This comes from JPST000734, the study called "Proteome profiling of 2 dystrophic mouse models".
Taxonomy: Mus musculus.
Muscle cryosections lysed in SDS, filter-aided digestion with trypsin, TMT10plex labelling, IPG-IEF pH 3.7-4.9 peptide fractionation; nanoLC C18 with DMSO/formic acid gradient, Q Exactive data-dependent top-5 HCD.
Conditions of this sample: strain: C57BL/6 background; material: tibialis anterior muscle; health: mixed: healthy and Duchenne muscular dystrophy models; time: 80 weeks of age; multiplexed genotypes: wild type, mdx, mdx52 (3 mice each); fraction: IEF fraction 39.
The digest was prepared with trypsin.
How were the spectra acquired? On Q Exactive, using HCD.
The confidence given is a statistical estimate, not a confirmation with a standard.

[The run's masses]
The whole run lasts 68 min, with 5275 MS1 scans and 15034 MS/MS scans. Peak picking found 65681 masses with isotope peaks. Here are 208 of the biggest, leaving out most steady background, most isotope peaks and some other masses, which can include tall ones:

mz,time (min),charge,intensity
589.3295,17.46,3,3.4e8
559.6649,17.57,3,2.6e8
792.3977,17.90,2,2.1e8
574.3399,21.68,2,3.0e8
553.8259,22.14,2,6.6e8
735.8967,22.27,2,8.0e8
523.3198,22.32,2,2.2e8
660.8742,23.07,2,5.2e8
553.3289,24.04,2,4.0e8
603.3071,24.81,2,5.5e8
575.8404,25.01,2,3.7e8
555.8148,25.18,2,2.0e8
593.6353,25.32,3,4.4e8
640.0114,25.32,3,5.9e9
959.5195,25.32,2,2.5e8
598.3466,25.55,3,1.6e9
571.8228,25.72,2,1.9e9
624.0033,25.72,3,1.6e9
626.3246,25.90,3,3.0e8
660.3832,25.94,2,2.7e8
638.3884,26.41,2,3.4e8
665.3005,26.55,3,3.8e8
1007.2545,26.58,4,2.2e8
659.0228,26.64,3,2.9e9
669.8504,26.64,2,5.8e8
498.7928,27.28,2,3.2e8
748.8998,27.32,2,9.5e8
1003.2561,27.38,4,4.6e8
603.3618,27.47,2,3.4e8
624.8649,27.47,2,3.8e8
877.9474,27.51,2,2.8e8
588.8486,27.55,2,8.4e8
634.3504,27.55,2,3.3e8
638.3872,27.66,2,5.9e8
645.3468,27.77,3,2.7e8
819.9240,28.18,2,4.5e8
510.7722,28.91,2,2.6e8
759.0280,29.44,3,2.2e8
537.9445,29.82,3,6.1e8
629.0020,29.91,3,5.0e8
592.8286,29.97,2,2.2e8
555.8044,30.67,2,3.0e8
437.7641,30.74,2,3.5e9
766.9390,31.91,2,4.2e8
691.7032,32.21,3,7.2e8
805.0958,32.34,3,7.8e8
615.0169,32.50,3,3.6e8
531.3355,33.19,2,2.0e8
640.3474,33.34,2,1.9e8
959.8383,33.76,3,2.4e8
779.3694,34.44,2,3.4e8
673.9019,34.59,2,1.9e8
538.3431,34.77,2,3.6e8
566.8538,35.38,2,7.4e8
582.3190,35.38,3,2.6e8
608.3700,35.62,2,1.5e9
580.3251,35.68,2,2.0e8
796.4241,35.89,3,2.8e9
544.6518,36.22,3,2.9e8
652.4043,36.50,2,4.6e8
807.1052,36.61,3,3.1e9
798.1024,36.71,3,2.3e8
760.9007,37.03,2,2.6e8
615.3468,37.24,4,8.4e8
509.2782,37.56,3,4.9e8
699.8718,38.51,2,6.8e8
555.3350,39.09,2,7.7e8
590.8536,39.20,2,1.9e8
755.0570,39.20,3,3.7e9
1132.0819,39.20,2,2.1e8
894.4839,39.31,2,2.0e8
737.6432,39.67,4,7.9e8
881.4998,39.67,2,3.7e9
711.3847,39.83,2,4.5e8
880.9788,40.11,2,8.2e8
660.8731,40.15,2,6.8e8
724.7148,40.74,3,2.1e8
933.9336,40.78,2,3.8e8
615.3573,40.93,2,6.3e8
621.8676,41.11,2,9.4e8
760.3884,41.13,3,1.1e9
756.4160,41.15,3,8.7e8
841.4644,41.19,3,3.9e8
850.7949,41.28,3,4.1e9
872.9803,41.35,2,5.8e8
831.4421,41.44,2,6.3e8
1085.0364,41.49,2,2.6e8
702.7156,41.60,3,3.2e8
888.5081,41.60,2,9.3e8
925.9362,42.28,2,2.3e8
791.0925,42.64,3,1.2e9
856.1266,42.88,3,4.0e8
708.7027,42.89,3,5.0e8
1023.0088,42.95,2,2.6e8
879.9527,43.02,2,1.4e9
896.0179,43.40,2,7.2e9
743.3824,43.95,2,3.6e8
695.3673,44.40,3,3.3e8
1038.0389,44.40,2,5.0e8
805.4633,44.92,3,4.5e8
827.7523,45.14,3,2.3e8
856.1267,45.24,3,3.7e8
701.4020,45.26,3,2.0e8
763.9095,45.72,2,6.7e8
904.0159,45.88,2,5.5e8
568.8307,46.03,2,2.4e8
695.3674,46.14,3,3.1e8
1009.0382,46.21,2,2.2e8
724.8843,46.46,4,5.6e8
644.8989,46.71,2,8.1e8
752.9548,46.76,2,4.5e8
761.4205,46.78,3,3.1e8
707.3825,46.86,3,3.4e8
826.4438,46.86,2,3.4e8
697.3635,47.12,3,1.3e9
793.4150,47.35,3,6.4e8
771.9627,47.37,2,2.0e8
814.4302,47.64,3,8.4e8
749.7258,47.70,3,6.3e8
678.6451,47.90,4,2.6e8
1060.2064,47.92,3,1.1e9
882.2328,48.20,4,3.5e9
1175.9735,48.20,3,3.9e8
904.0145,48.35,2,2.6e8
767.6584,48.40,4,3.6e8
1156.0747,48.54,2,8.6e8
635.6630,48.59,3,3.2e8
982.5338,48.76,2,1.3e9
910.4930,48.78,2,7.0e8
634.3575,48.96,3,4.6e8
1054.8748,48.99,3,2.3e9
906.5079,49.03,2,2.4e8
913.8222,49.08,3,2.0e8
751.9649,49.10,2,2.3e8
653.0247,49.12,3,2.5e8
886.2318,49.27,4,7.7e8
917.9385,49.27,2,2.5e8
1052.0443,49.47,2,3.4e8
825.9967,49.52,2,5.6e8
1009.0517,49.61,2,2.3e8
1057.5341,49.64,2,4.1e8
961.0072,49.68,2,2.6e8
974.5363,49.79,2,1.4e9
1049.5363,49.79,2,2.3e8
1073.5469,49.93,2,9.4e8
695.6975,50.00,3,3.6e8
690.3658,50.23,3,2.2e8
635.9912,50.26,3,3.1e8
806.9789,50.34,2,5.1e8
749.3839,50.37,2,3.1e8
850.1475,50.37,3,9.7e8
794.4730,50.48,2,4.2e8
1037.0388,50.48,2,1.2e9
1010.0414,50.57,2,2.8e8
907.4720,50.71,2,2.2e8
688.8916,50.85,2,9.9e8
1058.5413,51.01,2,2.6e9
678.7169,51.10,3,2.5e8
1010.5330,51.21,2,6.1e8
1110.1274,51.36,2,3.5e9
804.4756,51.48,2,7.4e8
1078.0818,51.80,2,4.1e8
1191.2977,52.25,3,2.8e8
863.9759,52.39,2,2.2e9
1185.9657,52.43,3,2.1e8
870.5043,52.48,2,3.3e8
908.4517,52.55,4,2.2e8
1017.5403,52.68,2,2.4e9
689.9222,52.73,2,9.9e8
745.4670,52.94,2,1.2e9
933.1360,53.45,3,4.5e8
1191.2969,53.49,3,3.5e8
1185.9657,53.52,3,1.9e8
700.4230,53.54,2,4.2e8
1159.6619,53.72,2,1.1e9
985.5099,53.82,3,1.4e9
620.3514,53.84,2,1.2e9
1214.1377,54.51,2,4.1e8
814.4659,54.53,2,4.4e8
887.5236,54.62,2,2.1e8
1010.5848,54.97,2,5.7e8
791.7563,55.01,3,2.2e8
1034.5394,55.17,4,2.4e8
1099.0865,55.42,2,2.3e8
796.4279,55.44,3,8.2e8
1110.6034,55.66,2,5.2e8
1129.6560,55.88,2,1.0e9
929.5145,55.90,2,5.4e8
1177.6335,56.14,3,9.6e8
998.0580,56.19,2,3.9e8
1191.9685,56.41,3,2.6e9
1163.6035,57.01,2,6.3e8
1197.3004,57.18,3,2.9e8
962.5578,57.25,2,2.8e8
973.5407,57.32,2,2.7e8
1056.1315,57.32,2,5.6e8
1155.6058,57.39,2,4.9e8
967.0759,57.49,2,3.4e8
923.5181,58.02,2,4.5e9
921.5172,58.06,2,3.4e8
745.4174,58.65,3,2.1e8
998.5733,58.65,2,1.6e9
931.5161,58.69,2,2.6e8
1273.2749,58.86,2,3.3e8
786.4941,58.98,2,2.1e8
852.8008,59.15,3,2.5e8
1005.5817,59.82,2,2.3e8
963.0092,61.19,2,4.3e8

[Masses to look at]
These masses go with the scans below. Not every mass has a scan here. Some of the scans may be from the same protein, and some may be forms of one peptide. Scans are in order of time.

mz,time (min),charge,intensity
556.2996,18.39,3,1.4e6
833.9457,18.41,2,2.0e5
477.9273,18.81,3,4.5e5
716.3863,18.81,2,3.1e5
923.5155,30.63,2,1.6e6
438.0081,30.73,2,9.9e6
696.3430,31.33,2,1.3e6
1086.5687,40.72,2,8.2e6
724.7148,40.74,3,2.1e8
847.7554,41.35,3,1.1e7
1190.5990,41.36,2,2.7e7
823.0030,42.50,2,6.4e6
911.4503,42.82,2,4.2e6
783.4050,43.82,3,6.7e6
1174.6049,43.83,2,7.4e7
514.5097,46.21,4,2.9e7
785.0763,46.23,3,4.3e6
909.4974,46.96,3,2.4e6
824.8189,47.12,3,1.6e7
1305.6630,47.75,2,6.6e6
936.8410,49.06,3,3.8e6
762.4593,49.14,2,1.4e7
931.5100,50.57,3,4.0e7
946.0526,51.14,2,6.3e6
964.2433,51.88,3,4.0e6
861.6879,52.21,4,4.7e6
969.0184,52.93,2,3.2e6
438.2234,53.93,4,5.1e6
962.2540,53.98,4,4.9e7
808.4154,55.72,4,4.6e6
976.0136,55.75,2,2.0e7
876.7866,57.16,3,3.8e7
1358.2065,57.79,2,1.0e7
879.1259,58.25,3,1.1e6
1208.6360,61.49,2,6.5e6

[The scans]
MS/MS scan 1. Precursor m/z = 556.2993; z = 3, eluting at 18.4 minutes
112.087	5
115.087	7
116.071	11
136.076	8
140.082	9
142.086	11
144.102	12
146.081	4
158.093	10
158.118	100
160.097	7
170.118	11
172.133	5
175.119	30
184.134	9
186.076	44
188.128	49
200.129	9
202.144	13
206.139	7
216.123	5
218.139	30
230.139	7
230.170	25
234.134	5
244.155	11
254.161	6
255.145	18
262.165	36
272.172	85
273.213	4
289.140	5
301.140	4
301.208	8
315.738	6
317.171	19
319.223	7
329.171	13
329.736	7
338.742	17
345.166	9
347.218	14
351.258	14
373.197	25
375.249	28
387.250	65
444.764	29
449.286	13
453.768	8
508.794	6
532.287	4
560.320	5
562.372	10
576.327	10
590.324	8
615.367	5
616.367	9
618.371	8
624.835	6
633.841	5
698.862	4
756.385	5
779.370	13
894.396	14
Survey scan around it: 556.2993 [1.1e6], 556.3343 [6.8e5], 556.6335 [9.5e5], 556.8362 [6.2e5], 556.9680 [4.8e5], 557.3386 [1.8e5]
Peaks accounted for:
immonium R-17 112.087
immonium Y 136.076
y1-17 158.093
y1 175.119
intact tag 230.170
y2-18 254.161
y2-17 255.145
y2 272.172
a1 273.213
b1 301.208
b2^2+ 329.736
b3^2+ 387.250
b4^2+ 444.764
b6^2+ 508.794
b7^2+ 590.324
b8-18^2+ 624.835
b8^2+ 633.841
y7 779.370
y8 894.396
Top hit: [TMT6plex]-AK[TMT6plex]N[Deamidated]DAGYSEPR
Confidence: 99%
Competing matches: -
From: Titin (Ttn, A2ASS6)

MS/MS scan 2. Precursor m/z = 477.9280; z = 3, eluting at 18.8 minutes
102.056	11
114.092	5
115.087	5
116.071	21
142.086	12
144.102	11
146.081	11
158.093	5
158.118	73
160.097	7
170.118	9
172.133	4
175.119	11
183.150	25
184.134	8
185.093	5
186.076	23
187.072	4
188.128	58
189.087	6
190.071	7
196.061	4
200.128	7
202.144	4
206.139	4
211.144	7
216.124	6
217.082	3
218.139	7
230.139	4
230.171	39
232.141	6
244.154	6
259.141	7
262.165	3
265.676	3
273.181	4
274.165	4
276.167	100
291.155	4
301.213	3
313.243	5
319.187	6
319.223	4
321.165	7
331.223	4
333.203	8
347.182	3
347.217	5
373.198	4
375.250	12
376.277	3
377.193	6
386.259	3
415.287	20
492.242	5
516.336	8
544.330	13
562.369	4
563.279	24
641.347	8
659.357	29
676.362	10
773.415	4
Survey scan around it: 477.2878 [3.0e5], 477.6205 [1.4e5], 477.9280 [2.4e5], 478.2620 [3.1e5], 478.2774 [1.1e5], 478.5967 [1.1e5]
Peaks accounted for:
immonium E 102.056
y1-17 158.093
y1 175.119
intact tag 230.171
y2-17 259.141
y2 276.167
b2 415.287
y4 492.242
a3 516.336
b3 544.330
y5 563.279
b4-18 641.347
b4 659.357
y6 676.362
y7 773.415
Top hit: K[TMT6plex]GEDPLATDTR
Confidence: 98%
Competing matches: -
From: Titin (Ttn, A2ASS6)

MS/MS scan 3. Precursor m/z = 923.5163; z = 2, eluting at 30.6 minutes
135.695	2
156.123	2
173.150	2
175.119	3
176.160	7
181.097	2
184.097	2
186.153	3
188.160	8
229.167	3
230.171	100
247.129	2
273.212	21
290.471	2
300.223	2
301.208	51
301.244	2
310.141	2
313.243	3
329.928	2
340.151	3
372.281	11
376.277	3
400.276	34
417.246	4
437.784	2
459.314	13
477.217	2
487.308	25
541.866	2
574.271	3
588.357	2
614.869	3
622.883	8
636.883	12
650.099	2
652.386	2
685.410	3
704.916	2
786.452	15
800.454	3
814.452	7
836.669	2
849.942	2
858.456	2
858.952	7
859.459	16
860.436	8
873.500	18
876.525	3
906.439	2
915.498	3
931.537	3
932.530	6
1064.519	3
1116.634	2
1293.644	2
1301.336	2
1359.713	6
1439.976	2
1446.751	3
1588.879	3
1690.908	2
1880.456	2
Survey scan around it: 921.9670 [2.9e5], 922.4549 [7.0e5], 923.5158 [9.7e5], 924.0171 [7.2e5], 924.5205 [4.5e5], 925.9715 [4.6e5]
Peaks accounted for:
intact tag 230.171
a1 273.212
b1 301.208
a2 372.281
y1 376.277
b2 400.276
a3 459.314
b3 487.308
y3-18 588.357
b5 685.410
a6 786.452
b6 814.452
b7 915.498
y5 931.537
y9 1359.713
y10 1446.751
Top hit: [TMT6plex]-AVSPTETK[Succinyl]PTEK[TMT6plex]
Confidence: 90%
Competing matches: -
From: Titin (Ttn, A2ASS6)

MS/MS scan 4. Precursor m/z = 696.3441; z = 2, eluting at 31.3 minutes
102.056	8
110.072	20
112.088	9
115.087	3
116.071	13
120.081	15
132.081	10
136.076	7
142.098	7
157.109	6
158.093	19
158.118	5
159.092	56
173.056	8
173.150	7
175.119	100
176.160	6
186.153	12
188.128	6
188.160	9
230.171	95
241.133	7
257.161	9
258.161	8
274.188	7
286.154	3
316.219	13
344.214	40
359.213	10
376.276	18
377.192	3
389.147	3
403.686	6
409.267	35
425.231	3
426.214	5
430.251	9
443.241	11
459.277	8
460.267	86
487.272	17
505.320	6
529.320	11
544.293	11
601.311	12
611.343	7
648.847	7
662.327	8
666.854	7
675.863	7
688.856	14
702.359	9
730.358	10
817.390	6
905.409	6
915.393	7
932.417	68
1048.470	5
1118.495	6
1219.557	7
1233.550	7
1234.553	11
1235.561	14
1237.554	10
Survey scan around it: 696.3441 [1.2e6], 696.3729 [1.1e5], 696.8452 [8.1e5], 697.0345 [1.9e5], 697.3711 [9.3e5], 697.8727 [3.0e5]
Peaks accounted for:
immonium E 102.056
immonium R-17 112.088
y1-18 157.109
y1-17 158.093
immonium W 159.092
y1 175.119
intact tag 230.171
y2-17 257.161
internal WV-28 258.161
y2 274.188
internal WV 286.154
a1 316.219
b1 344.214
internal SDW 389.147
y3-17 443.241
a2 459.277
y3 460.267
b2 487.272
b3 544.293
b4 601.311
y5 662.327
a5 702.359
b5 730.358
b6 817.390
y8 905.409
b7-17 915.393
b7 932.417
y9 1048.470
b8 1118.495
Top hit: [TMT6plex]-NE[Methyl]GGESDWVR
Confidence: 90%
Competing matches: -
From: Titin (Ttn, A2ASS6)

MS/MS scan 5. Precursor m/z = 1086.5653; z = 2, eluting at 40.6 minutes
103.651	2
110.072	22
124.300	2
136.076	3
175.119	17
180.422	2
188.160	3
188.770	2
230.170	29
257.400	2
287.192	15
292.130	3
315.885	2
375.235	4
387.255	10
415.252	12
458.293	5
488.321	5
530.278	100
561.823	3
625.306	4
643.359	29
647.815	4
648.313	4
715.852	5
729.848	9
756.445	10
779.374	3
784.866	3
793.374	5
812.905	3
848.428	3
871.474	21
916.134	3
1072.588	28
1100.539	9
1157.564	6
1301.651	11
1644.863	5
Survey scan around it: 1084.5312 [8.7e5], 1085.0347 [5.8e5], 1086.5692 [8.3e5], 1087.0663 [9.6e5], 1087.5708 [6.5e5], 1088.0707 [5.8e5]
Peaks accounted for:
immonium H 110.072
immonium Y 136.076
y1 175.119
intact tag 230.170
b1 287.192
internal YQ 292.130
y3 375.235
a2 387.255
b2 415.252
y4 488.321
b3 530.278
b4 643.359
b10^2+ 647.815
b10^2+ iso1 648.313
b5 756.445
b12-17^2+ 784.866
b12^2+ 793.374
b6 871.474
y9 1072.588
b8 1100.539
b9 1157.564
y11 1301.651
Top hit: [TMT6plex]-GQDLIDNN[Deamidated]GHYQVIVTR
Confidence: 99%
Competing matches: -
From: Titin (Ttn, A2ASS6)

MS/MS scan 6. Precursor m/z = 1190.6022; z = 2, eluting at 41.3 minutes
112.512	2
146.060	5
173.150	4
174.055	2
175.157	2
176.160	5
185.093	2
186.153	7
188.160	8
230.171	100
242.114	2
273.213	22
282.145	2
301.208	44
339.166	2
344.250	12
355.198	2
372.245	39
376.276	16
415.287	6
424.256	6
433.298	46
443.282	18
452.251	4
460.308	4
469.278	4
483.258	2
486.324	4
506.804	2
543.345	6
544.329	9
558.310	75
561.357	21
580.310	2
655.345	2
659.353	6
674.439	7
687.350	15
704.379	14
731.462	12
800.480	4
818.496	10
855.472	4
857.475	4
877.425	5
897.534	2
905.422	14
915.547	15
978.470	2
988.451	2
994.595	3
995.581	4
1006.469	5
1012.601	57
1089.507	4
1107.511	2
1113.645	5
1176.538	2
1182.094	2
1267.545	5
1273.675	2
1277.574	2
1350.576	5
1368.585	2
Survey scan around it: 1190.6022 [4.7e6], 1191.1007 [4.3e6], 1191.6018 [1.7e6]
Peaks accounted for:
internal PS 185.093
intact tag 230.171
internal PSG 242.114
a1 273.213
internal PPS 282.145
b1 301.208
internal PPSG 339.166
a2 344.250
internal PSGL 355.198
b2 372.245
y1 376.276
a3 415.287
y2 433.298
b3 443.282
internal PPSGL 452.251
internal PSGLQ 483.258
y3-18 543.345
y3-17 544.329
b4 558.310
y3 561.357
internal PPSGLQ 580.310
a5 659.353
y4 674.439
b5 687.350
y5 731.462
y6-18 800.480
y6 818.496
a6 877.425
y7-18 897.534
b6 905.422
y7 915.547
a7 978.470
b7-18 988.451
y8-18 994.595
y8-17 995.581
b7 1006.469
y8 1012.601
b8-18 1089.507
b8 1107.511
y9 1113.645
precursor-17^2+ 1182.094
b9 1267.545
y10 1273.675
b10-18 1350.576
b10 1368.585
Top hit: [TMT6plex]-AAADEW[Dioxidation]TTC[Carbamidomethyl]TPPSGLQGK[TMT6plex]
Confidence: 90%
Competing matches: -
From: Titin (Ttn, A2ASS6)

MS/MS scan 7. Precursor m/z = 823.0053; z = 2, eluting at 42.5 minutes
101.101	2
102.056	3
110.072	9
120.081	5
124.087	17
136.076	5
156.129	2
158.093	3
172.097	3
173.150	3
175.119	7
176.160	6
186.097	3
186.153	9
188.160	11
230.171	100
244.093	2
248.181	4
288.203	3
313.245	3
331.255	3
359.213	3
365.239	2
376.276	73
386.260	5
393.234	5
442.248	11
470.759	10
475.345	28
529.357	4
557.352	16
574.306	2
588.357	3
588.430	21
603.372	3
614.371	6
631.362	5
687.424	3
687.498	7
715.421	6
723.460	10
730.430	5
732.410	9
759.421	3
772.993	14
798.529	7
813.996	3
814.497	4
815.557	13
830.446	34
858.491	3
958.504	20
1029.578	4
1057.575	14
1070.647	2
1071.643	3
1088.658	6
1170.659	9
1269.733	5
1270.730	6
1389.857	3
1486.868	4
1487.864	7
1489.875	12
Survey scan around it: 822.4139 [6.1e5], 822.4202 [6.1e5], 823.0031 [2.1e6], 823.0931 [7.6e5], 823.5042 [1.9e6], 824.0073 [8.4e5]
Peaks accounted for:
intact tag 230.171
internal DQ 244.093
y1 376.276
y2 475.345
a2 529.357
b2 557.352
y3 588.430
b3 614.371
a4 687.424
y4 687.498
b4 715.421
y5-17 798.529
precursor-18^2+ 813.996
precursor-17^2+ 814.497
y5 815.557
b5 830.446
b6 958.504
a7 1029.578
b7 1057.575
y8-18 1070.647
y8-18 iso1 1071.643
y8 1088.658
b8 1170.659
b9 1269.733
b9 iso1 1270.730
Top hit: [TMT6plex]-VK[Succinyl]GTDQVLVK[TMT6plex]
Confidence: 90%
Competing matches: -
From: Titin (Ttn, A2ASS6)

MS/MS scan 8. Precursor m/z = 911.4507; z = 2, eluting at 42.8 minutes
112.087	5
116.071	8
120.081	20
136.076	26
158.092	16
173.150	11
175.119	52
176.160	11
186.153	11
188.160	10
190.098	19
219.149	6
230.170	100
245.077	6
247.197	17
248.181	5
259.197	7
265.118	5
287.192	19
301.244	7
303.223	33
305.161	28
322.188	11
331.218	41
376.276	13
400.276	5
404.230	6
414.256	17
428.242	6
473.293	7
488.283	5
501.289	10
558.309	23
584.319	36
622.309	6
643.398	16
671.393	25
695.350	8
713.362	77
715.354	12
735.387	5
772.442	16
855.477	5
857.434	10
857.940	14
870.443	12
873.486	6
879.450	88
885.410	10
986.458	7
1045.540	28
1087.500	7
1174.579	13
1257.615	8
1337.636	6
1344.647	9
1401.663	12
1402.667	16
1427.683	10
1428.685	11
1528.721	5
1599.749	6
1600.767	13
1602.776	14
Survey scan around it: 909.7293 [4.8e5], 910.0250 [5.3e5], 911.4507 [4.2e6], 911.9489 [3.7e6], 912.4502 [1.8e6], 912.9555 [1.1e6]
Peaks accounted for:
immonium R-17 112.087
immonium F 120.081
immonium Y 136.076
y1-17 158.092
y1 175.119
intact tag 230.170
a1 303.223
y2-17 305.161
y2 322.188
b1 331.218
y3-17 404.230
b2-64 414.256
b3-64 501.289
b4-64 558.309
y4 584.319
b4 622.309
b5-64 671.393
y5-18 695.350
y5 713.362
b5 735.387
b6-64 772.442
b7-64 873.486
precursor-64^2+ 879.450
y7 885.410
y8 986.458
b9-64 1045.540
y9 1087.500
b10-64 1174.579
y11 1257.615
b11-64 1337.636
y12 1344.647
y13-64 1427.683
y13-64 iso1 1428.685
Top hit: [TMT6plex]-TM[Oxidation]SGLTTGDEYVFR
Confidence: 99%
Competing matches: -
From: Titin (Ttn, A2ASS6)

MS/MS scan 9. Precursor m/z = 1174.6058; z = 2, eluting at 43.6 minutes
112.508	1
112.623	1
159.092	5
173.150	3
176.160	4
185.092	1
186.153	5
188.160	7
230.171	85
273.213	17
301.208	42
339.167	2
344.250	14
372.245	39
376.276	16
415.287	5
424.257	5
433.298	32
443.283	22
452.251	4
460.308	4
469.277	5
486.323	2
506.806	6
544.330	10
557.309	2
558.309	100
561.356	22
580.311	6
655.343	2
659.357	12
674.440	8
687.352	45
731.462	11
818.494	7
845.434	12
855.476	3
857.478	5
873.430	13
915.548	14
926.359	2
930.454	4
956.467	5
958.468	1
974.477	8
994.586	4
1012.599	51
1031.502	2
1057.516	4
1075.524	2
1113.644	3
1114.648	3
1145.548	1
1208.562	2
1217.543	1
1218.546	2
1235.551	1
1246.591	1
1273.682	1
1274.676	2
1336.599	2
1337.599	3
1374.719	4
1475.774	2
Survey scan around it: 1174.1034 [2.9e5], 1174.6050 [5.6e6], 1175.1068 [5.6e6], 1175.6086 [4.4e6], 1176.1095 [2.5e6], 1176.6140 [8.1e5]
Compared with scan 6, this peptide measures about 31.99 Da lighter. Shared peaks include scan 6's y3, y4, y5, y6, y7, y8, y9 and y10. Shifted by that mass: scan 6's b6 to 873.430, b7 to 974.477, b8 to 1075.524, b9 to 1235.551, b10 to 1336.599.
Peaks accounted for:
immonium W 159.092
internal PS 185.092
intact tag 230.171
a1 273.213
b1 301.208
internal PPSG 339.167
a2 344.250
b2 372.245
y1 376.276
a3 415.287
y2 433.298
b3 443.283
internal PPSGL 452.251
y3-17 544.330
b4 558.309
y3 561.356
internal PPSGLQ 580.311
a5 659.357
y4 674.440
b5 687.352
y5 731.462
y6 818.494
a6 845.434
b6 873.430
y7 915.548
b7-18 956.467
b7 974.477
y8-18 994.586
y8 1012.599
b8-18 1057.516
b8 1075.524
y9 1113.644
y9 iso1 1114.648
b9-18 1217.543
b9-18 iso1 1218.546
b9 1235.551
y10 1273.682
y10 iso1 1274.676
b10 1336.599
y11 1374.719
y12 1475.774
Top hit: [TMT6plex]-AAADEWTTC[Carbamidomethyl]TPPSGLQGK[TMT6plex]
Confidence: 99%
Competing matches: -
From: Titin (Ttn, A2ASS6)

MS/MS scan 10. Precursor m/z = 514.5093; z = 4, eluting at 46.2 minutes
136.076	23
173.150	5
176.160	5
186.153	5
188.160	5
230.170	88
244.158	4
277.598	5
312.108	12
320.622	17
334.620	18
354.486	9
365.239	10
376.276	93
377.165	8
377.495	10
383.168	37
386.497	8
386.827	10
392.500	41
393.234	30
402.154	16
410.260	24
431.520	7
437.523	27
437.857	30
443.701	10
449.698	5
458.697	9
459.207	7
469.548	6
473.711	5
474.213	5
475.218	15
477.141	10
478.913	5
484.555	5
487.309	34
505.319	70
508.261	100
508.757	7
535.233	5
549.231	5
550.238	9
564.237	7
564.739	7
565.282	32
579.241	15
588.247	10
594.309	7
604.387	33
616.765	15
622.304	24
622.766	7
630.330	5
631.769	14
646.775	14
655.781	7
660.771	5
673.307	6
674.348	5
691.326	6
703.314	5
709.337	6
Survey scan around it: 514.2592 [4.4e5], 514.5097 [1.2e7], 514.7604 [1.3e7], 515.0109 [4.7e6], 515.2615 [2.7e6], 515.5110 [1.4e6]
Peaks accounted for: no assignments
Top hit: unknown

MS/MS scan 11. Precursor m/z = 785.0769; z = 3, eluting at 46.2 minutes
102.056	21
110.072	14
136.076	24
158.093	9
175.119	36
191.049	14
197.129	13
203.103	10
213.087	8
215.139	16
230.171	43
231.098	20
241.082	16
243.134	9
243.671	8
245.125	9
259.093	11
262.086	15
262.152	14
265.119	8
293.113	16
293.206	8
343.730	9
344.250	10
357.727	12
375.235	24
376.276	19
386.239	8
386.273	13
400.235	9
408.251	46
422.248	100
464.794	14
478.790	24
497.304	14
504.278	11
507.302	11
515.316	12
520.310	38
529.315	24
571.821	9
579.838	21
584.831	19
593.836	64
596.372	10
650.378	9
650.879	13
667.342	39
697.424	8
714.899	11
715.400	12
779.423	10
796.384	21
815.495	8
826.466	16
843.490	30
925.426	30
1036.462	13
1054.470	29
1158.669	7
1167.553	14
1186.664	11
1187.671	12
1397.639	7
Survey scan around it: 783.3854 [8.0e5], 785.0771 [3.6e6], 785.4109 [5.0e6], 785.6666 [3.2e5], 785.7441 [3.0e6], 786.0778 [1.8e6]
Peaks accounted for:
immonium E 102.056
immonium Y 136.076
y1-17 158.093
y1 175.119
internal IT-18 197.129
internal TE-28 203.103
internal TE-18 213.087
internal IT 215.139
intact tag 230.171
internal TE 231.098
internal EE-18 241.082
internal EI 243.134
y2-17 245.125
internal EE 259.093
y2 262.152
internal EY-28 265.119
internal EY 293.113
b4^2+ 357.727
y3 375.235
b1 386.273
b5^2+ 422.248
b6^2+ 478.790
b2-17 497.304
y4 504.278
b7-18^2+ 520.310
b7^2+ 529.315
b8-18^2+ 584.831
b8^2+ 593.836
b3-17 596.372
b9^2+ 650.378
b9^2+ iso1 650.879
y5 667.342
b4-17 697.424
b10^2+ 714.899
b10^2+ iso1 715.400
b11^2+ 779.423
y6 796.384
a5 815.495
b5-17 826.466
b5 843.490
y7 925.426
y8-18 1036.462
y8 1054.470
a8 1158.669
y9 1167.553
b8 1186.664
b8 iso1 1187.671
y11 1397.639
Top hit: [TMT6plex]-RQVTEITEIEEEYEISR
Confidence: 99%
Competing matches: -
From: Titin (Ttn, A2ASS6)

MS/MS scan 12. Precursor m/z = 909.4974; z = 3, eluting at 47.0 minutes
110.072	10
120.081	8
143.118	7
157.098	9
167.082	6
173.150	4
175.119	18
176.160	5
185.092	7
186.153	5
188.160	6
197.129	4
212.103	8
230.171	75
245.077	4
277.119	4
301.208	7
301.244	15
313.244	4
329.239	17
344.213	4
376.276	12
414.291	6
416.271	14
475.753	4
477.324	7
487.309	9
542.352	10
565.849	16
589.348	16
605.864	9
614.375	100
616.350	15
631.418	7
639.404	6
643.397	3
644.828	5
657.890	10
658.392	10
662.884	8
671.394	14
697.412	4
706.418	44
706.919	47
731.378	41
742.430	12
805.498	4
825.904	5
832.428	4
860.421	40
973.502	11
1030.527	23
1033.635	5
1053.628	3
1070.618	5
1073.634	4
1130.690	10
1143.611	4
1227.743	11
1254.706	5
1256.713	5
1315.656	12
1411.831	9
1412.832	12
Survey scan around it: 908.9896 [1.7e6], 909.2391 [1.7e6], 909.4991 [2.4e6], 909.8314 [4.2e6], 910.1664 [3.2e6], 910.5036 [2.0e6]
Peaks accounted for:
immonium F 120.081
internal PS-28 157.098
internal PS-18 167.082
y1 175.119
internal PS 185.092
internal PV 197.129
intact tag 230.171
internal EN[Deamidated] 245.077
a1 301.244
b1 329.239
b2 416.271
b3 487.309
internal PSK[TMT6plex] 542.352
y8^2+ 565.849
y5 589.348
y9-17^2+ 605.864
y9^2+ 614.375
b4 616.350
internal PPSK[TMT6plex] 639.404
y10^2+ 657.890
y10^2+ iso1 658.392
y11-18^2+ 697.412
y11^2+ 706.418
y11^2+ iso1 706.919
b5 731.378
a6 832.428
b6 860.421
b7 973.502
b8 1030.527
y7 1033.635
y8 1130.690
b9 1143.611
y9 1227.743
b11 1315.656
y11 1411.831
y11 iso1 1412.832
Top hit: [TMT6plex]-VSAEN[Deamidated]EIGIGDPSPPSK[TMT6plex]PVFAR
Confidence: 99%
Competing matches: -
From: Titin (Ttn, A2ASS6)

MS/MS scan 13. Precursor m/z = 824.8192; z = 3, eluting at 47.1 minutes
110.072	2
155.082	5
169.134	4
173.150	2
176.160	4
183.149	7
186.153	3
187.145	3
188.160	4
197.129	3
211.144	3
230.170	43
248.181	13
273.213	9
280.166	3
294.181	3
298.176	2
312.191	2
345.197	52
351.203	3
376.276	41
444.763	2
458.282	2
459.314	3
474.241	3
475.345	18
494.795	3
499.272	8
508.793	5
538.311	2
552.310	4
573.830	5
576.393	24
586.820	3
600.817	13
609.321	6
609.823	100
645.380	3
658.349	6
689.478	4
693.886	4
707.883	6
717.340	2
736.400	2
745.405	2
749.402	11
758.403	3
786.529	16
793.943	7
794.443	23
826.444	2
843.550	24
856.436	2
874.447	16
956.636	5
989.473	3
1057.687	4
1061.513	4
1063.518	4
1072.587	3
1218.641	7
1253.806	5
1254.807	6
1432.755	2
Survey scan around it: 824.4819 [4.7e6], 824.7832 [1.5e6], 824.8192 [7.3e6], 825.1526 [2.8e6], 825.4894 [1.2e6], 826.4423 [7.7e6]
Peaks accounted for:
internal GP 155.082
internal PV-28 169.134
internal PL-28 183.149
internal PV 197.129
internal PL 211.144
intact tag 230.170
internal PVT-18 280.166
internal PLT-18 294.181
internal PVT 298.176
internal PLT 312.191
b1 345.197
y1 376.276
b4^2+ 444.763
b2 474.241
y2 475.345
b5^2+ 508.793
b6^2+ 552.310
y3 576.393
b7-18^2+ 600.817
b7^2+ 609.823
b8^2+ 658.349
y4 689.478
b9^2+ 707.883
b10-18^2+ 749.402
b10^2+ 758.403
y5 786.529
y6 843.550
y7 956.636
y8 1057.687
b7 1218.641
y10 1253.806
y10 iso1 1254.807
Top hit: [TMT6plex]-N[Deamidated]EK[TMT6plex]GQSDPVTIGPLTVK[TMT6plex] isolated at M+1
Confidence: 90%
Competing matches: -
From: Titin (Ttn, A2ASS6)

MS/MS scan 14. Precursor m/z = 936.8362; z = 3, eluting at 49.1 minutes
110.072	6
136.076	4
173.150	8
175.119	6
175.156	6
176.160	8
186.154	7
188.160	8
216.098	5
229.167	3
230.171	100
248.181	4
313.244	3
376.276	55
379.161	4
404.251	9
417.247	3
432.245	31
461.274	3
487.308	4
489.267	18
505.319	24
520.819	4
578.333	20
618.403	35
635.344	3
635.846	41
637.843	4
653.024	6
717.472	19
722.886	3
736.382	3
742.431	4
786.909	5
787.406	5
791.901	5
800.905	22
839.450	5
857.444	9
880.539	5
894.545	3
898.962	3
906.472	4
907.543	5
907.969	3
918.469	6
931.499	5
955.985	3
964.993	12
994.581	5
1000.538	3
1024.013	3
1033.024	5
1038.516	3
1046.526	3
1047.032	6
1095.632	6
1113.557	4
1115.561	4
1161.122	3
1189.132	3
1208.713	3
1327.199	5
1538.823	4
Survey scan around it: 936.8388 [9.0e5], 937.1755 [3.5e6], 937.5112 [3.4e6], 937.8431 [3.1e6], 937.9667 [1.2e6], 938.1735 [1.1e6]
Peaks accounted for:
immonium Y 136.076
internal TN 216.098
intact tag 230.171
y1 376.276
internal TNY 379.161
a1 404.251
b1 432.245
a2 461.274
y2-18 487.308
b2 489.267
y2 505.319
b5^2+ 520.819
b6^2+ 578.333
y3 618.403
b7^2+ 635.846
y4 717.472
b10^2+ 736.382
b11-18^2+ 791.901
b11^2+ 800.905
internal PPK[TMT6plex]DDG 839.450
b12^2+ 857.444
y5 880.539
b13-18^2+ 898.962
b13^2+ 907.969
b14-18^2+ 955.985
b14^2+ 964.993
y6 994.581
b15^2+ 1046.526
b15^2+ iso1 1047.032
y7 1095.632
y18^2+ 1189.132
y8 1208.713
y12 1538.823
Top hit: [TMT6plex]-W[Oxidation]GPPK[TMT6plex]DDGGSEITNYVLEK[TMT6plex]
Confidence: 90%
Competing matches: -
From: Titin (Ttn, A2ASS6)

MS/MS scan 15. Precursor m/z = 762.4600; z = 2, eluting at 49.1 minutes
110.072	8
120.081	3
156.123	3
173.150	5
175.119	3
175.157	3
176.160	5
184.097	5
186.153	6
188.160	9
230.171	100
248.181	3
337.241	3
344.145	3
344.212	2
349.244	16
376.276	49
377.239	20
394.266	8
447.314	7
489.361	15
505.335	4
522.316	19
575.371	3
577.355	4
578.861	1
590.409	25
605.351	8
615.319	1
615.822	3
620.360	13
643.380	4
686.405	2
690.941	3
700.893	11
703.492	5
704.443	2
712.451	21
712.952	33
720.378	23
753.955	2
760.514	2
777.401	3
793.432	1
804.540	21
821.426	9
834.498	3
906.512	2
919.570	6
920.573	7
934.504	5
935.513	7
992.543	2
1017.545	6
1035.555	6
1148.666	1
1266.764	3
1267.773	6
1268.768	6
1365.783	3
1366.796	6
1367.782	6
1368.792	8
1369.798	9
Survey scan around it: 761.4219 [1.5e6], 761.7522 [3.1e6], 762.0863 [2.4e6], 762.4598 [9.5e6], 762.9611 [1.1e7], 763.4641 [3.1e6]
Peaks accounted for:
immonium F 120.081
intact tag 230.171
a1 349.244
y1 376.276
b1 377.239
y2 489.361
a2 577.355
y3 590.409
b2 605.351
y4 703.492
b3 720.378
a4 793.432
y5 804.540
b4 821.426
a5 906.512
y6 919.570
b5 934.504
b6-18 1017.545
b6 1035.555
Top hit: [TMT6plex]-FK[Succinyl]DTITLK[TMT6plex]
Confidence: 90%
Competing matches: -
From: Titin (Ttn, A2ASS6)

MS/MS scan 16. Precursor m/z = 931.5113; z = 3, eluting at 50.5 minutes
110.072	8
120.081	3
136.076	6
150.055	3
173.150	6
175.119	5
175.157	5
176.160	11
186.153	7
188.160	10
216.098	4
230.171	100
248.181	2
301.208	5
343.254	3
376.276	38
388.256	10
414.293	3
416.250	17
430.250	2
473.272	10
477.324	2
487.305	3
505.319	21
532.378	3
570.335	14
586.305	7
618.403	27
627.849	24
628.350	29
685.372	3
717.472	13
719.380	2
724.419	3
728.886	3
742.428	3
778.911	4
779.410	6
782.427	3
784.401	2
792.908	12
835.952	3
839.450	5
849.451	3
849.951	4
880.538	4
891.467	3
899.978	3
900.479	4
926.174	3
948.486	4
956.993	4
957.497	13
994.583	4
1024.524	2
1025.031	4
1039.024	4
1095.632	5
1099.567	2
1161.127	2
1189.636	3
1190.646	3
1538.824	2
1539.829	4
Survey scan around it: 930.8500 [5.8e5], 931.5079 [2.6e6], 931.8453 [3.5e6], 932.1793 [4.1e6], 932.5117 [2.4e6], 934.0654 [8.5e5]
Compared with scan 14, this peptide measures about 15.97 Da lighter. Shared peaks include scan 14's y1, y2, y3, y4, y5, y6, y7 and y12. Moved by the same mass, divided by the ion's charge: that scan's b6^2+ to 570.335, b7^2+ to 627.849, b11^2+ to 792.908, b12^2+ to 849.451, b13^2+ to 899.978.
Peaks accounted for:
immonium Y 136.076
internal TN 216.098
intact tag 230.171
y1 376.276
a1 388.256
b1 416.250
b2 473.272
y2-18 487.305
y2 505.319
b6^2+ 570.335
y3 618.403
b7^2+ 627.849
b7^2+ iso1 628.350
internal PK[TMT6plex]DD 685.372
y4 717.472
b10-18^2+ 719.380
internal PPK[TMT6plex]DD 782.427
b11-17^2+ 784.401
b11^2+ 792.908
internal PPK[TMT6plex]DDG 839.450
b12^2+ 849.451
b12^2+ iso1 849.951
y5 880.538
b13-17^2+ 891.467
b13^2+ 899.978
b13^2+ iso1 900.479
b14-17^2+ 948.486
b14^2+ 956.993
y6 994.583
y7 1095.632
y12 1538.824
y12 iso1 1539.829
Top hit: [TMT6plex]-WGPPK[TMT6plex]DDGGSEITNYVLEK[TMT6plex]
Confidence: 99%
Competing matches: -
From: Titin (Ttn, A2ASS6)

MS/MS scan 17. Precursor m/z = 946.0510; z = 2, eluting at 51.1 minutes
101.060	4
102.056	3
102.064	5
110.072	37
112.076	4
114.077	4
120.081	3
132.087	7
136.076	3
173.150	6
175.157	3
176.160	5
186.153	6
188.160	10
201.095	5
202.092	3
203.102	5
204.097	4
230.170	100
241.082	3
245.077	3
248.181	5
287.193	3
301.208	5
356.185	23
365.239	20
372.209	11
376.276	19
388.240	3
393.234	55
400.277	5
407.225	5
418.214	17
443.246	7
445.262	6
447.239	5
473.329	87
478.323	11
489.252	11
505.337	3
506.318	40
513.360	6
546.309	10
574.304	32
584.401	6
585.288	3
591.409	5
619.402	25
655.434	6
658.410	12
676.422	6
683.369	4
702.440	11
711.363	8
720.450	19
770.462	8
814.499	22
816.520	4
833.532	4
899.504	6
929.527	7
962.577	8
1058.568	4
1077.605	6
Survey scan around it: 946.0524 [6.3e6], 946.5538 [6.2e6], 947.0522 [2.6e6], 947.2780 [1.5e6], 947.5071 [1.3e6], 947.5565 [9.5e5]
Peaks accounted for:
immonium E 102.056
immonium Y 136.076
intact tag 230.170
internal EN[Deamidated] 245.077
a1 365.239
y1 376.276
b1 393.234
y2 473.329
a2 478.323
b2 506.318
a3 591.409
b3 619.402
y4 658.410
b4-18 702.440
b4 720.450
y6 814.499
b5 833.532
y7 929.527
b6 962.577
y8 1058.568
b7 1077.605
Top hit: [TMT6plex]-YILTIEN[Deamidated]GVGQPK[TMT6plex]
Confidence: 99%
Competing matches: -
From: Titin (Ttn, A2ASS6)

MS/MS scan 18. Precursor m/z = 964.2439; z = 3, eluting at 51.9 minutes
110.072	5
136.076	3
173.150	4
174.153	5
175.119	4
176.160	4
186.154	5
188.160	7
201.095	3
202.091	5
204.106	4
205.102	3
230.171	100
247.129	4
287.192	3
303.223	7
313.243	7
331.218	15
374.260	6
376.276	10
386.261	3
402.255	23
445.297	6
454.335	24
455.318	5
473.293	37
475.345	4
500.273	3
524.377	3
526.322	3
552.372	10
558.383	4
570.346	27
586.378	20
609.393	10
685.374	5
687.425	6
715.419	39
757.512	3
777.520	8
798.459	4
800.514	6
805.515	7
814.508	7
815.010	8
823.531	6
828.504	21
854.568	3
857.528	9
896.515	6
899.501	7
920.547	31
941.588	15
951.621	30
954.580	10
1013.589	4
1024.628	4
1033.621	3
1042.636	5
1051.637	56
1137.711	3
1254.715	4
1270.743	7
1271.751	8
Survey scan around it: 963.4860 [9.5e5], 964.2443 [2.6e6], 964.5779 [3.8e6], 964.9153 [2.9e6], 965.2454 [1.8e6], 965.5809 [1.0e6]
Peaks accounted for:
intact tag 230.171
a1 303.223
b1 331.218
a2 374.260
y1 376.276
b2 402.255
a3 445.297
internal K[TMT6plex]P 455.318
b3 473.293
y2 475.345
y7^2+ 526.322
a4 558.383
internal DK[TMT6plex]P 570.346
b4 586.378
internal DK[TMT6plex]PD 685.374
a5 687.425
b5 715.419
a6 800.514
b11^2+ 814.508
b11^2+ iso1 815.010
b6 828.504
y5 857.528
b13^2+ 920.547
b7 941.588
y6 954.580
b8-18 1024.628
b8 1042.636
y7 1051.637
b9-18 1137.711
b10 1270.743
y19-18^2+ 1271.751
Top hit: [TMT6plex]-TAAIEIITLDK[TMT6plex]PDPPK[Succinyl]GPVK[TMT6plex]
Confidence: 80%
Competing matches: -
From: Titin (Ttn, A2ASS6), if the peptide is right

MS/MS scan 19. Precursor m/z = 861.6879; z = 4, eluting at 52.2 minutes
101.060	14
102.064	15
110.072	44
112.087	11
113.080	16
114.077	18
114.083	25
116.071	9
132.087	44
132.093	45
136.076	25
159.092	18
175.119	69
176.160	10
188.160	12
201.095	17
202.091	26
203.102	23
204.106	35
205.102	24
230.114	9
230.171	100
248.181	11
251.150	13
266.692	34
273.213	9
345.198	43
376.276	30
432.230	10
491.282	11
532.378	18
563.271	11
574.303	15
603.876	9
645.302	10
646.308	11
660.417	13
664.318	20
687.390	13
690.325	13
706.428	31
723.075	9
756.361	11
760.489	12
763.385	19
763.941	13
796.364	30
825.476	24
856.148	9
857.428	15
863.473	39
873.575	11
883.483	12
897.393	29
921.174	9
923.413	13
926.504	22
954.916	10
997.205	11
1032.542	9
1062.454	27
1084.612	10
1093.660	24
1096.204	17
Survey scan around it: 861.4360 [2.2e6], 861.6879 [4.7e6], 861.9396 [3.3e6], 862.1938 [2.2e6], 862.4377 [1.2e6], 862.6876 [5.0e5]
Peaks accounted for:
immonium R-17 112.087
immonium Y 136.076
immonium W 159.092
y1 175.119
intact tag 230.171
y2^2+ 266.692
b1 345.198
b2 432.230
y2 532.378
b3 563.271
y8^2+ 603.876
b4-18 646.308
y9^2+ 660.417
b4 664.318
b9^2+ 690.325
y4 760.489
b5 763.385
b11^2+ 796.364
y13^2+ 825.476
y5 873.575
b13^2+ 897.393
b6 923.413
y15^2+ 926.504
y17^2+ 1032.542
b17^2+ 1062.454
y7 1093.660
Top hit: [TMT6plex]-DSMTVC[Carbamidomethyl]WNRPDSDGGSEIIGYIVEK[TMT6plex]R isolated at M+1
Confidence: 99%
Competing matches: -
From: Titin (Ttn, A2ASS6)

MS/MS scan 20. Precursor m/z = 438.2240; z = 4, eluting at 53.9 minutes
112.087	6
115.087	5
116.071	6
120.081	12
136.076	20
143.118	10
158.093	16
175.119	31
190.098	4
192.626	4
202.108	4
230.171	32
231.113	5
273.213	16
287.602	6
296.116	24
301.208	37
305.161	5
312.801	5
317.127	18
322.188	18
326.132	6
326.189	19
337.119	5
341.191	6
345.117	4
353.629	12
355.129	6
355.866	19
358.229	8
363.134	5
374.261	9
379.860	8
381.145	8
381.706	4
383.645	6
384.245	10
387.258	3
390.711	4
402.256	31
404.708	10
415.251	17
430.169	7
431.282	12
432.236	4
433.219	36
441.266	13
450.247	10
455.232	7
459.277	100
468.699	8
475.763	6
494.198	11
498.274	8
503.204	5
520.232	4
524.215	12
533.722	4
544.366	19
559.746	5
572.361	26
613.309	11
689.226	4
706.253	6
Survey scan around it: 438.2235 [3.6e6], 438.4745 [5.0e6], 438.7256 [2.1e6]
Peaks accounted for:
immonium R-17 112.087
immonium F 120.081
immonium Y 136.076
y1-17 158.093
y1 175.119
intact tag 230.171
a1 273.213
b1 301.208
y2-17 305.161
y2 322.188
a2 374.261
y5^2+ 383.645
b2-18 384.245
b2 402.256
a3 431.282
y3-18 432.236
y3-17 433.219
b3-18 441.266
y3 450.247
b3 459.277
y7^2+ 468.699
y8-18^2+ 524.215
a4 544.366
b4 572.361
y4 613.309
Top hit: [TMT6plex]-ATGLIEGLDYQFR plus a calcium ion in place of two protons (+37.947 Da), site not determined
Confidence: 90%
Competing matches: -
From: Titin (Ttn, A2ASS6)

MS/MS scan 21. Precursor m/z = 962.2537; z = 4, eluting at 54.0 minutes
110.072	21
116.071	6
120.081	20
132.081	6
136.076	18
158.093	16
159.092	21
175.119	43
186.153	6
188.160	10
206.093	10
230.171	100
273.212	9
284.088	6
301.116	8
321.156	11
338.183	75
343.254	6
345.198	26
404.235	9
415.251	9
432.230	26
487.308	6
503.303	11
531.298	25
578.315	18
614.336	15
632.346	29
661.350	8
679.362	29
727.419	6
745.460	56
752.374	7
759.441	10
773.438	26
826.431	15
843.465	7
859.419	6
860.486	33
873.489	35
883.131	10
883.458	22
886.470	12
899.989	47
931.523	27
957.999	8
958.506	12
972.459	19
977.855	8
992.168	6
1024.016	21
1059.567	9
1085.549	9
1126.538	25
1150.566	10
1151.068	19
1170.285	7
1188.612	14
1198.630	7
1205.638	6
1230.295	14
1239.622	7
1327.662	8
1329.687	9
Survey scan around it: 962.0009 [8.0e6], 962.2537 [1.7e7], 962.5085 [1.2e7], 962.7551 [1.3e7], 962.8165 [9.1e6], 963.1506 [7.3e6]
Peaks accounted for:
immonium Y 136.076
y1-17 158.093
immonium W 159.092
y1 175.119
intact tag 230.171
y2-17 321.156
y2 338.183
b1 345.198
a2 404.235
b2 432.230
internal EK[TMT6plex] 487.308
a3 503.303
b3 531.298
b4-18 614.336
b4 632.346
b5-18 727.419
y5 752.374
b9^2+ 773.438
b6 873.489
b17^3+ 883.131
b17^3+ iso1 883.458
y13^2+ 899.989
y7 972.459
b13^2+ 1024.016
b7 1059.567
y8 1085.549
y17^2+ 1150.566
y17^2+ iso1 1151.068
b8 1188.612
y9 1198.630
y10 1327.662
Top hit: [TMT6plex]-DSVTLQWEK[TMT6plex]PEC[Carbamidomethyl]DGGK[TMT6plex]EILGYWVEYR isolated at M+1
Confidence: 99%
Competing matches: -
From: Titin (Ttn, A2ASS6)

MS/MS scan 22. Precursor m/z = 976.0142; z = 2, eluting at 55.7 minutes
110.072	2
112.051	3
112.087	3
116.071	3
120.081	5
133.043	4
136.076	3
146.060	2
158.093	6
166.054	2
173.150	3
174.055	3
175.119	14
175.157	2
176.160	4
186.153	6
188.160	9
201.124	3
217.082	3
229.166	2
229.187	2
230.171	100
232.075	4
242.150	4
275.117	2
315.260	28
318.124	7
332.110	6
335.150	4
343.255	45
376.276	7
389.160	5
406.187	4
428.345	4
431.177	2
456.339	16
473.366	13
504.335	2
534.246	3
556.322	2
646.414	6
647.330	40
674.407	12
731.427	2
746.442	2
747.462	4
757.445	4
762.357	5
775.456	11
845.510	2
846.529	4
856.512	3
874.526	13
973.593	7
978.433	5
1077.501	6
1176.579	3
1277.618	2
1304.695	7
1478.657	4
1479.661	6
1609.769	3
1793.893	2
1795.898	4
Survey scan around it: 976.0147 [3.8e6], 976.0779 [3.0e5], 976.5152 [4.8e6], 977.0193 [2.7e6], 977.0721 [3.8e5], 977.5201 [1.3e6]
Peaks accounted for:
immonium R-17 112.087
immonium C(cam) 133.043
y1-17 158.093
y1 175.119
internal TV 201.124
internal SE 217.082
intact tag 230.171
internal AC[Carbamidomethyl] 232.075
internal IQ 242.150
a1 315.260
y2-17 318.124
internal SED 332.110
y2 335.150
b1 343.255
y3-17 389.160
y3 406.187
a2 428.345
internal VSED 431.177
b2 456.339
y4 534.246
a3 646.414
y5 647.330
b3 674.407
a4 747.462
b4-18 757.445
y6 762.357
b4 775.456
a5 846.529
b5-18 856.512
b5 874.526
b6 973.593
y8 978.433
y9 1077.501
y10 1176.579
y11 1277.618
b9 1304.695
y12-17 1478.657
y12-17 iso1 1479.661
Top hit: [TMT6plex]-LLW[Dioxidation]TVVSEDIQAC[Carbamidomethyl]R
Confidence: 90%
Competing matches: -
From: Titin (Ttn, A2ASS6)

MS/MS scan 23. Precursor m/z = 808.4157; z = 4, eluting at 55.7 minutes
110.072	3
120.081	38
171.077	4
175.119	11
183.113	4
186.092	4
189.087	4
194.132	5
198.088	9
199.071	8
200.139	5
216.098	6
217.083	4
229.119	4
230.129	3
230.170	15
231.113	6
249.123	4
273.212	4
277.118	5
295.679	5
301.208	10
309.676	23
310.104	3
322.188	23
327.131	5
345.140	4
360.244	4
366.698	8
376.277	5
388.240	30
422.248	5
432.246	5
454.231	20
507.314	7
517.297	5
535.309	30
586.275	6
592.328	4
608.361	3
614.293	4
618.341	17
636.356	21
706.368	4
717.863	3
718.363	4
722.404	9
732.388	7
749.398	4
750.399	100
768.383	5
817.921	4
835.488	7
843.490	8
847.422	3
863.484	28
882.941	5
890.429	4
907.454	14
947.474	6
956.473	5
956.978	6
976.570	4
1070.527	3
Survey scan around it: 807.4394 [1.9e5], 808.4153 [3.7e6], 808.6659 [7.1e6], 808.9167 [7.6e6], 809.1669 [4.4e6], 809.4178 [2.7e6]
Peaks accounted for:
immonium H 110.072
immonium F 120.081
y1 175.119
internal DT-28 189.087
internal TN-18 198.088
internal DT-18 199.071
internal TN 216.098
internal DT 217.083
internal ID 229.119
intact tag 230.170
internal FT-18 231.113
internal FT 249.123
a1 273.212
internal FE 277.118
b1 301.208
y2 322.188
internal DTQ-18 327.131
internal DTQ 345.140
a2 360.244
b2 388.240
y6^2+ 454.231
a3 507.314
b3-18 517.297
b3 535.309
internal HRYE 586.275
a4 608.361
y4 614.293
b4-18 618.341
b4 636.356
y11^2+ 717.863
y11^2+ iso1 718.363
a5 722.404
b5-18 732.388
b5 750.399
y12^2+ 768.383
y13^2+ 817.921
a6 835.488
b6 863.484
y6-17 890.429
y6 907.454
b7 976.570
y17^2+ 1070.527
Top hit: [TMT6plex]-ASFTNIIDTQFEVTGLLEDHRYEFR
Confidence: 99%
Competing matches: -
From: Titin (Ttn, A2ASS6)

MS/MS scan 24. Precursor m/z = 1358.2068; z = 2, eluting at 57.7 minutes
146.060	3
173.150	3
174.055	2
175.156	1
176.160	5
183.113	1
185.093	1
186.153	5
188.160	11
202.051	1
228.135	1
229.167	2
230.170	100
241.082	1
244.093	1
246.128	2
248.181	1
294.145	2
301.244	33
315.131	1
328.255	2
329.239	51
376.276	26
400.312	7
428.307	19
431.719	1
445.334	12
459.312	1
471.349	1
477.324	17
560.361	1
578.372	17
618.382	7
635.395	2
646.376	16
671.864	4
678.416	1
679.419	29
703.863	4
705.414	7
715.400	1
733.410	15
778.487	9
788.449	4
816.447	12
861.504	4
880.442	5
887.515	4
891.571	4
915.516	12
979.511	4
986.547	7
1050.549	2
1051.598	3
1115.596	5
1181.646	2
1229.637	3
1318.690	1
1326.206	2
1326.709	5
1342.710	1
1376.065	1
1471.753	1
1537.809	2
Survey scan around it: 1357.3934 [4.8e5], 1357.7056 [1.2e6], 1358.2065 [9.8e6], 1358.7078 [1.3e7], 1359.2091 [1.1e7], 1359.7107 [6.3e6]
Peaks accounted for:
internal NL 228.135
intact tag 230.170
internal EN 244.093
a1 301.244
internal AEN 315.131
b1 329.239
y1 376.276
a2 400.312
b2 428.307
y2-18 459.312
y2 477.324
y3-18 560.361
y3 578.372
a3 618.382
b3 646.376
y4 679.419
a4 705.414
b4-18 715.400
b4 733.410
y5 778.487
b5-64 816.447
b5 880.442
y6 891.571
b6-64 915.516
b6 979.511
b7-64 986.547
b7 1050.549
y7 1051.598
b8-64 1115.596
b9-64 1229.637
precursor-64^2+ 1326.206
Top hit: [TMT6plex]-VVW[Dioxidation]SM[Oxidation]VAENLEEC[Carbamidomethyl]IVTTTK[TMT6plex]
Confidence: 90%
Competing matches: -
From: Titin (Ttn, A2ASS6)

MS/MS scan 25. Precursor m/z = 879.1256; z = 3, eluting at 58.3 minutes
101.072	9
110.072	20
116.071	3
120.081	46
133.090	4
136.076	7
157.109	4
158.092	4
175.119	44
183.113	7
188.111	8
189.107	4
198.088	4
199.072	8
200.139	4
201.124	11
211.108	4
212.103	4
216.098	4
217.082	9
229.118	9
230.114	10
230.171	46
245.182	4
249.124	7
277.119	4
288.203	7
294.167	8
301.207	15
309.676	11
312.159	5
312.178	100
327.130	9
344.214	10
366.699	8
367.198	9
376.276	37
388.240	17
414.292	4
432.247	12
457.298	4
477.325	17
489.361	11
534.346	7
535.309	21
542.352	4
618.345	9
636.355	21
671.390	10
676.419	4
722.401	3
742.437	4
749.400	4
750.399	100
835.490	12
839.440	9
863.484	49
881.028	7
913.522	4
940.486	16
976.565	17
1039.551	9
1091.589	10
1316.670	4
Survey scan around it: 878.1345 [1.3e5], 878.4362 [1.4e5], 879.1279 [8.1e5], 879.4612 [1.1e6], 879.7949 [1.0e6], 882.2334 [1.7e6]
Against scan 23, this peptide measures about 595.28 Da lighter. Recurring here: that scan's b1, b2, b3, b4, b5, b6, b7 and y1. Moved by the same mass: that scan's y6 to 312.178 (y2 here).
Peaks accounted for:
immonium Q 101.072
immonium H 110.072
immonium F 120.081
y1-18 157.109
y1-17 158.092
y1 175.119
internal VT-18 183.113
internal TN-18 198.088
internal DT-18 199.072
internal VT 201.124
internal TQ-18 212.103
internal TN 216.098
internal DT 217.082
internal ID 229.118
internal TQ 230.114
intact tag 230.171
internal FT 249.124
internal FE 277.119
y2-18 294.167
b1 301.207
y2 312.178
b2 388.240
b3 535.309
b4-18 618.345
b4 636.355
a5 722.401
b5 750.399
a6 835.490
y7 839.440
b6 863.484
y8 940.486
b7 976.565
y9 1039.551
b8 1091.589
Top hit: [TMT6plex]-ASFTNIIDTQFEVTGLLEDHR
Confidence: 99%
Competing matches: -
From: Titin (Ttn, A2ASS6)

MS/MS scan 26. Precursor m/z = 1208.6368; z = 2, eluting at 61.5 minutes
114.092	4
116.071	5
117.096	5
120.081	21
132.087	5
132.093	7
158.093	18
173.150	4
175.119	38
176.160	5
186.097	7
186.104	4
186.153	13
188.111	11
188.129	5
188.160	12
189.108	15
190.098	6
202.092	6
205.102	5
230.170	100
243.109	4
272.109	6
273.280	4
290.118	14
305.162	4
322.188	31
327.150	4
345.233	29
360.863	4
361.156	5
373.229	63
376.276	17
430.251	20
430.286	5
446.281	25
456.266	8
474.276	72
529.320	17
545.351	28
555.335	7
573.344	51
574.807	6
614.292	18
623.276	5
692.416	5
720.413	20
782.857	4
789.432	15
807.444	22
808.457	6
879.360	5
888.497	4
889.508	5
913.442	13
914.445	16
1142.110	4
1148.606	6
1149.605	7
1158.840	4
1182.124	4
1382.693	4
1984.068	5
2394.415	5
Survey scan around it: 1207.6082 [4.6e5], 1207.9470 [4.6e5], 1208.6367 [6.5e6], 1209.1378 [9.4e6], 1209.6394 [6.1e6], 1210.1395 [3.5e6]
Peaks accounted for:
immonium F 120.081
y1-17 158.093
y1 175.119
intact tag 230.170
internal QN 243.109
y2-17 305.162
y2 322.188
a1 345.233
b1 373.229
a2 446.281
b2-18 456.266
b2 474.276
a3 545.351
b3-18 555.335
b3 573.344
y4 614.292
a4 692.416
b4 720.413
b5-18 789.432
b5 807.444
b6-18 888.497
y7 913.442
b8 1148.606
b8 iso1 1149.605
y11 1382.693
Top hit: [TMT6plex]-E[Methyl]TVFSVQNLIEGLEYEFR
Confidence: 90%
Competing matches: -
From: Titin (Ttn, A2ASS6)

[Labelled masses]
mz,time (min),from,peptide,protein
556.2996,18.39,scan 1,[TMT6plex]-AK[TMT6plex]N[Deamidated]DAGYSEPR,Ttn
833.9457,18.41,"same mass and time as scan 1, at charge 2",[TMT6plex]-AK[TMT6plex]N[Deamidated]DAGYSEPR,Ttn
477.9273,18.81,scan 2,K[TMT6plex]GEDPLATDTR,Ttn
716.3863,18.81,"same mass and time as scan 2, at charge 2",K[TMT6plex]GEDPLATDTR,Ttn
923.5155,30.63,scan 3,[TMT6plex]-AVSPTETK[Succinyl]PTEK[TMT6plex],Ttn
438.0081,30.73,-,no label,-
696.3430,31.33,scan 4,[TMT6plex]-NE[Methyl]GGESDWVR,Ttn
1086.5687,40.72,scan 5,[TMT6plex]-GQDLIDNN[Deamidated]GHYQVIVTR,Ttn
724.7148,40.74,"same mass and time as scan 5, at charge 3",[TMT6plex]-GQDLIDNN[Deamidated]GHYQVIVTR,Ttn
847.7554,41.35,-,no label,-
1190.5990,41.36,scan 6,[TMT6plex]-AAADEW[Dioxidation]TTC[Carbamidomethyl]TPPSGLQGK[TMT6plex],Ttn
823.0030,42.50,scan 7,[TMT6plex]-VK[Succinyl]GTDQVLVK[TMT6plex],Ttn
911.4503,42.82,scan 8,[TMT6plex]-TM[Oxidation]SGLTTGDEYVFR,Ttn
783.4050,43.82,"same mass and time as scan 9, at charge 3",[TMT6plex]-AAADEWTTC[Carbamidomethyl]TPPSGLQGK[TMT6plex],Ttn
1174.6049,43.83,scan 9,[TMT6plex]-AAADEWTTC[Carbamidomethyl]TPPSGLQGK[TMT6plex],Ttn
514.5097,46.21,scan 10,no label,-
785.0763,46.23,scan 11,[TMT6plex]-RQVTEITEIEEEYEISR,Ttn
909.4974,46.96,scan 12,[TMT6plex]-VSAEN[Deamidated]EIGIGDPSPPSK[TMT6plex]PVFAR,Ttn
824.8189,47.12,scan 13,[TMT6plex]-N[Deamidated]EK[TMT6plex]GQSDPVTIGPLTVK[TMT6plex] isolated at M+1,Ttn
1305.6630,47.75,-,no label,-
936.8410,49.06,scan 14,[TMT6plex]-W[Oxidation]GPPK[TMT6plex]DDGGSEITNYVLEK[TMT6plex],Ttn
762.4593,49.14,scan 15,[TMT6plex]-FK[Succinyl]DTITLK[TMT6plex],Ttn
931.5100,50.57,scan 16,[TMT6plex]-WGPPK[TMT6plex]DDGGSEITNYVLEK[TMT6plex],Ttn
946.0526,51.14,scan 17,[TMT6plex]-YILTIEN[Deamidated]GVGQPK[TMT6plex],Ttn
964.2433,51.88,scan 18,[TMT6plex]-TAAIEIITLDK[TMT6plex]PDPPK[Succinyl]GPVK[TMT6plex] (uncertain),"Ttn, if the peptide is right"
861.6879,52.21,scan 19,[TMT6plex]-DSMTVC[Carbamidomethyl]WNRPDSDGGSEIIGYIVEK[TMT6plex]R isolated at M+1,Ttn
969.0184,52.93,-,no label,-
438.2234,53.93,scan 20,"[TMT6plex]-ATGLIEGLDYQFR and a calcium ion in place of two protons (+37.947 Da), position not fixed by the fragments",Ttn
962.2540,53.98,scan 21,[TMT6plex]-DSVTLQWEK[TMT6plex]PEC[Carbamidomethyl]DGGK[TMT6plex]EILGYWVEYR isolated at M+1,Ttn
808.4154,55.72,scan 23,[TMT6plex]-ASFTNIIDTQFEVTGLLEDHRYEFR,Ttn
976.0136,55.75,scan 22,[TMT6plex]-LLW[Dioxidation]TVVSEDIQAC[Carbamidomethyl]R,Ttn
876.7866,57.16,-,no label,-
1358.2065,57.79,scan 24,[TMT6plex]-VVW[Dioxidation]SM[Oxidation]VAENLEEC[Carbamidomethyl]IVTTTK[TMT6plex],Ttn
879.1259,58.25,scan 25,[TMT6plex]-ASFTNIIDTQFEVTGLLEDHR,Ttn
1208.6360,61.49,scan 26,[TMT6plex]-E[Methyl]TVFSVQNLIEGLEYEFR,Ttn

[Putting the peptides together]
- Scans 1, 2, 3, 4, 5, 6, 7, 8, 9, 11, 12, 13, 14, 15, 16, 17, 19, 20, 21, 22, 23, 24, 25 and 26: 22 peptides of Titin (Ttn, A2ASS6). These scans cover residues 18875-18896, 19968-19977, 21807-21817, 21886-21904, 22306-22319, 23256-23263, 24277-24301, 25622-25647, 26833-26850, 27932-27945, 28800-28818, 29131-29143, 29328-29344, 29607-29619, 30409-30419, 32234-32259, 32670-32687, 32853-32869, 33073-33082, 34028-34044 and 34486-34497 of its 35213 residues. Scan 18 may belong here too.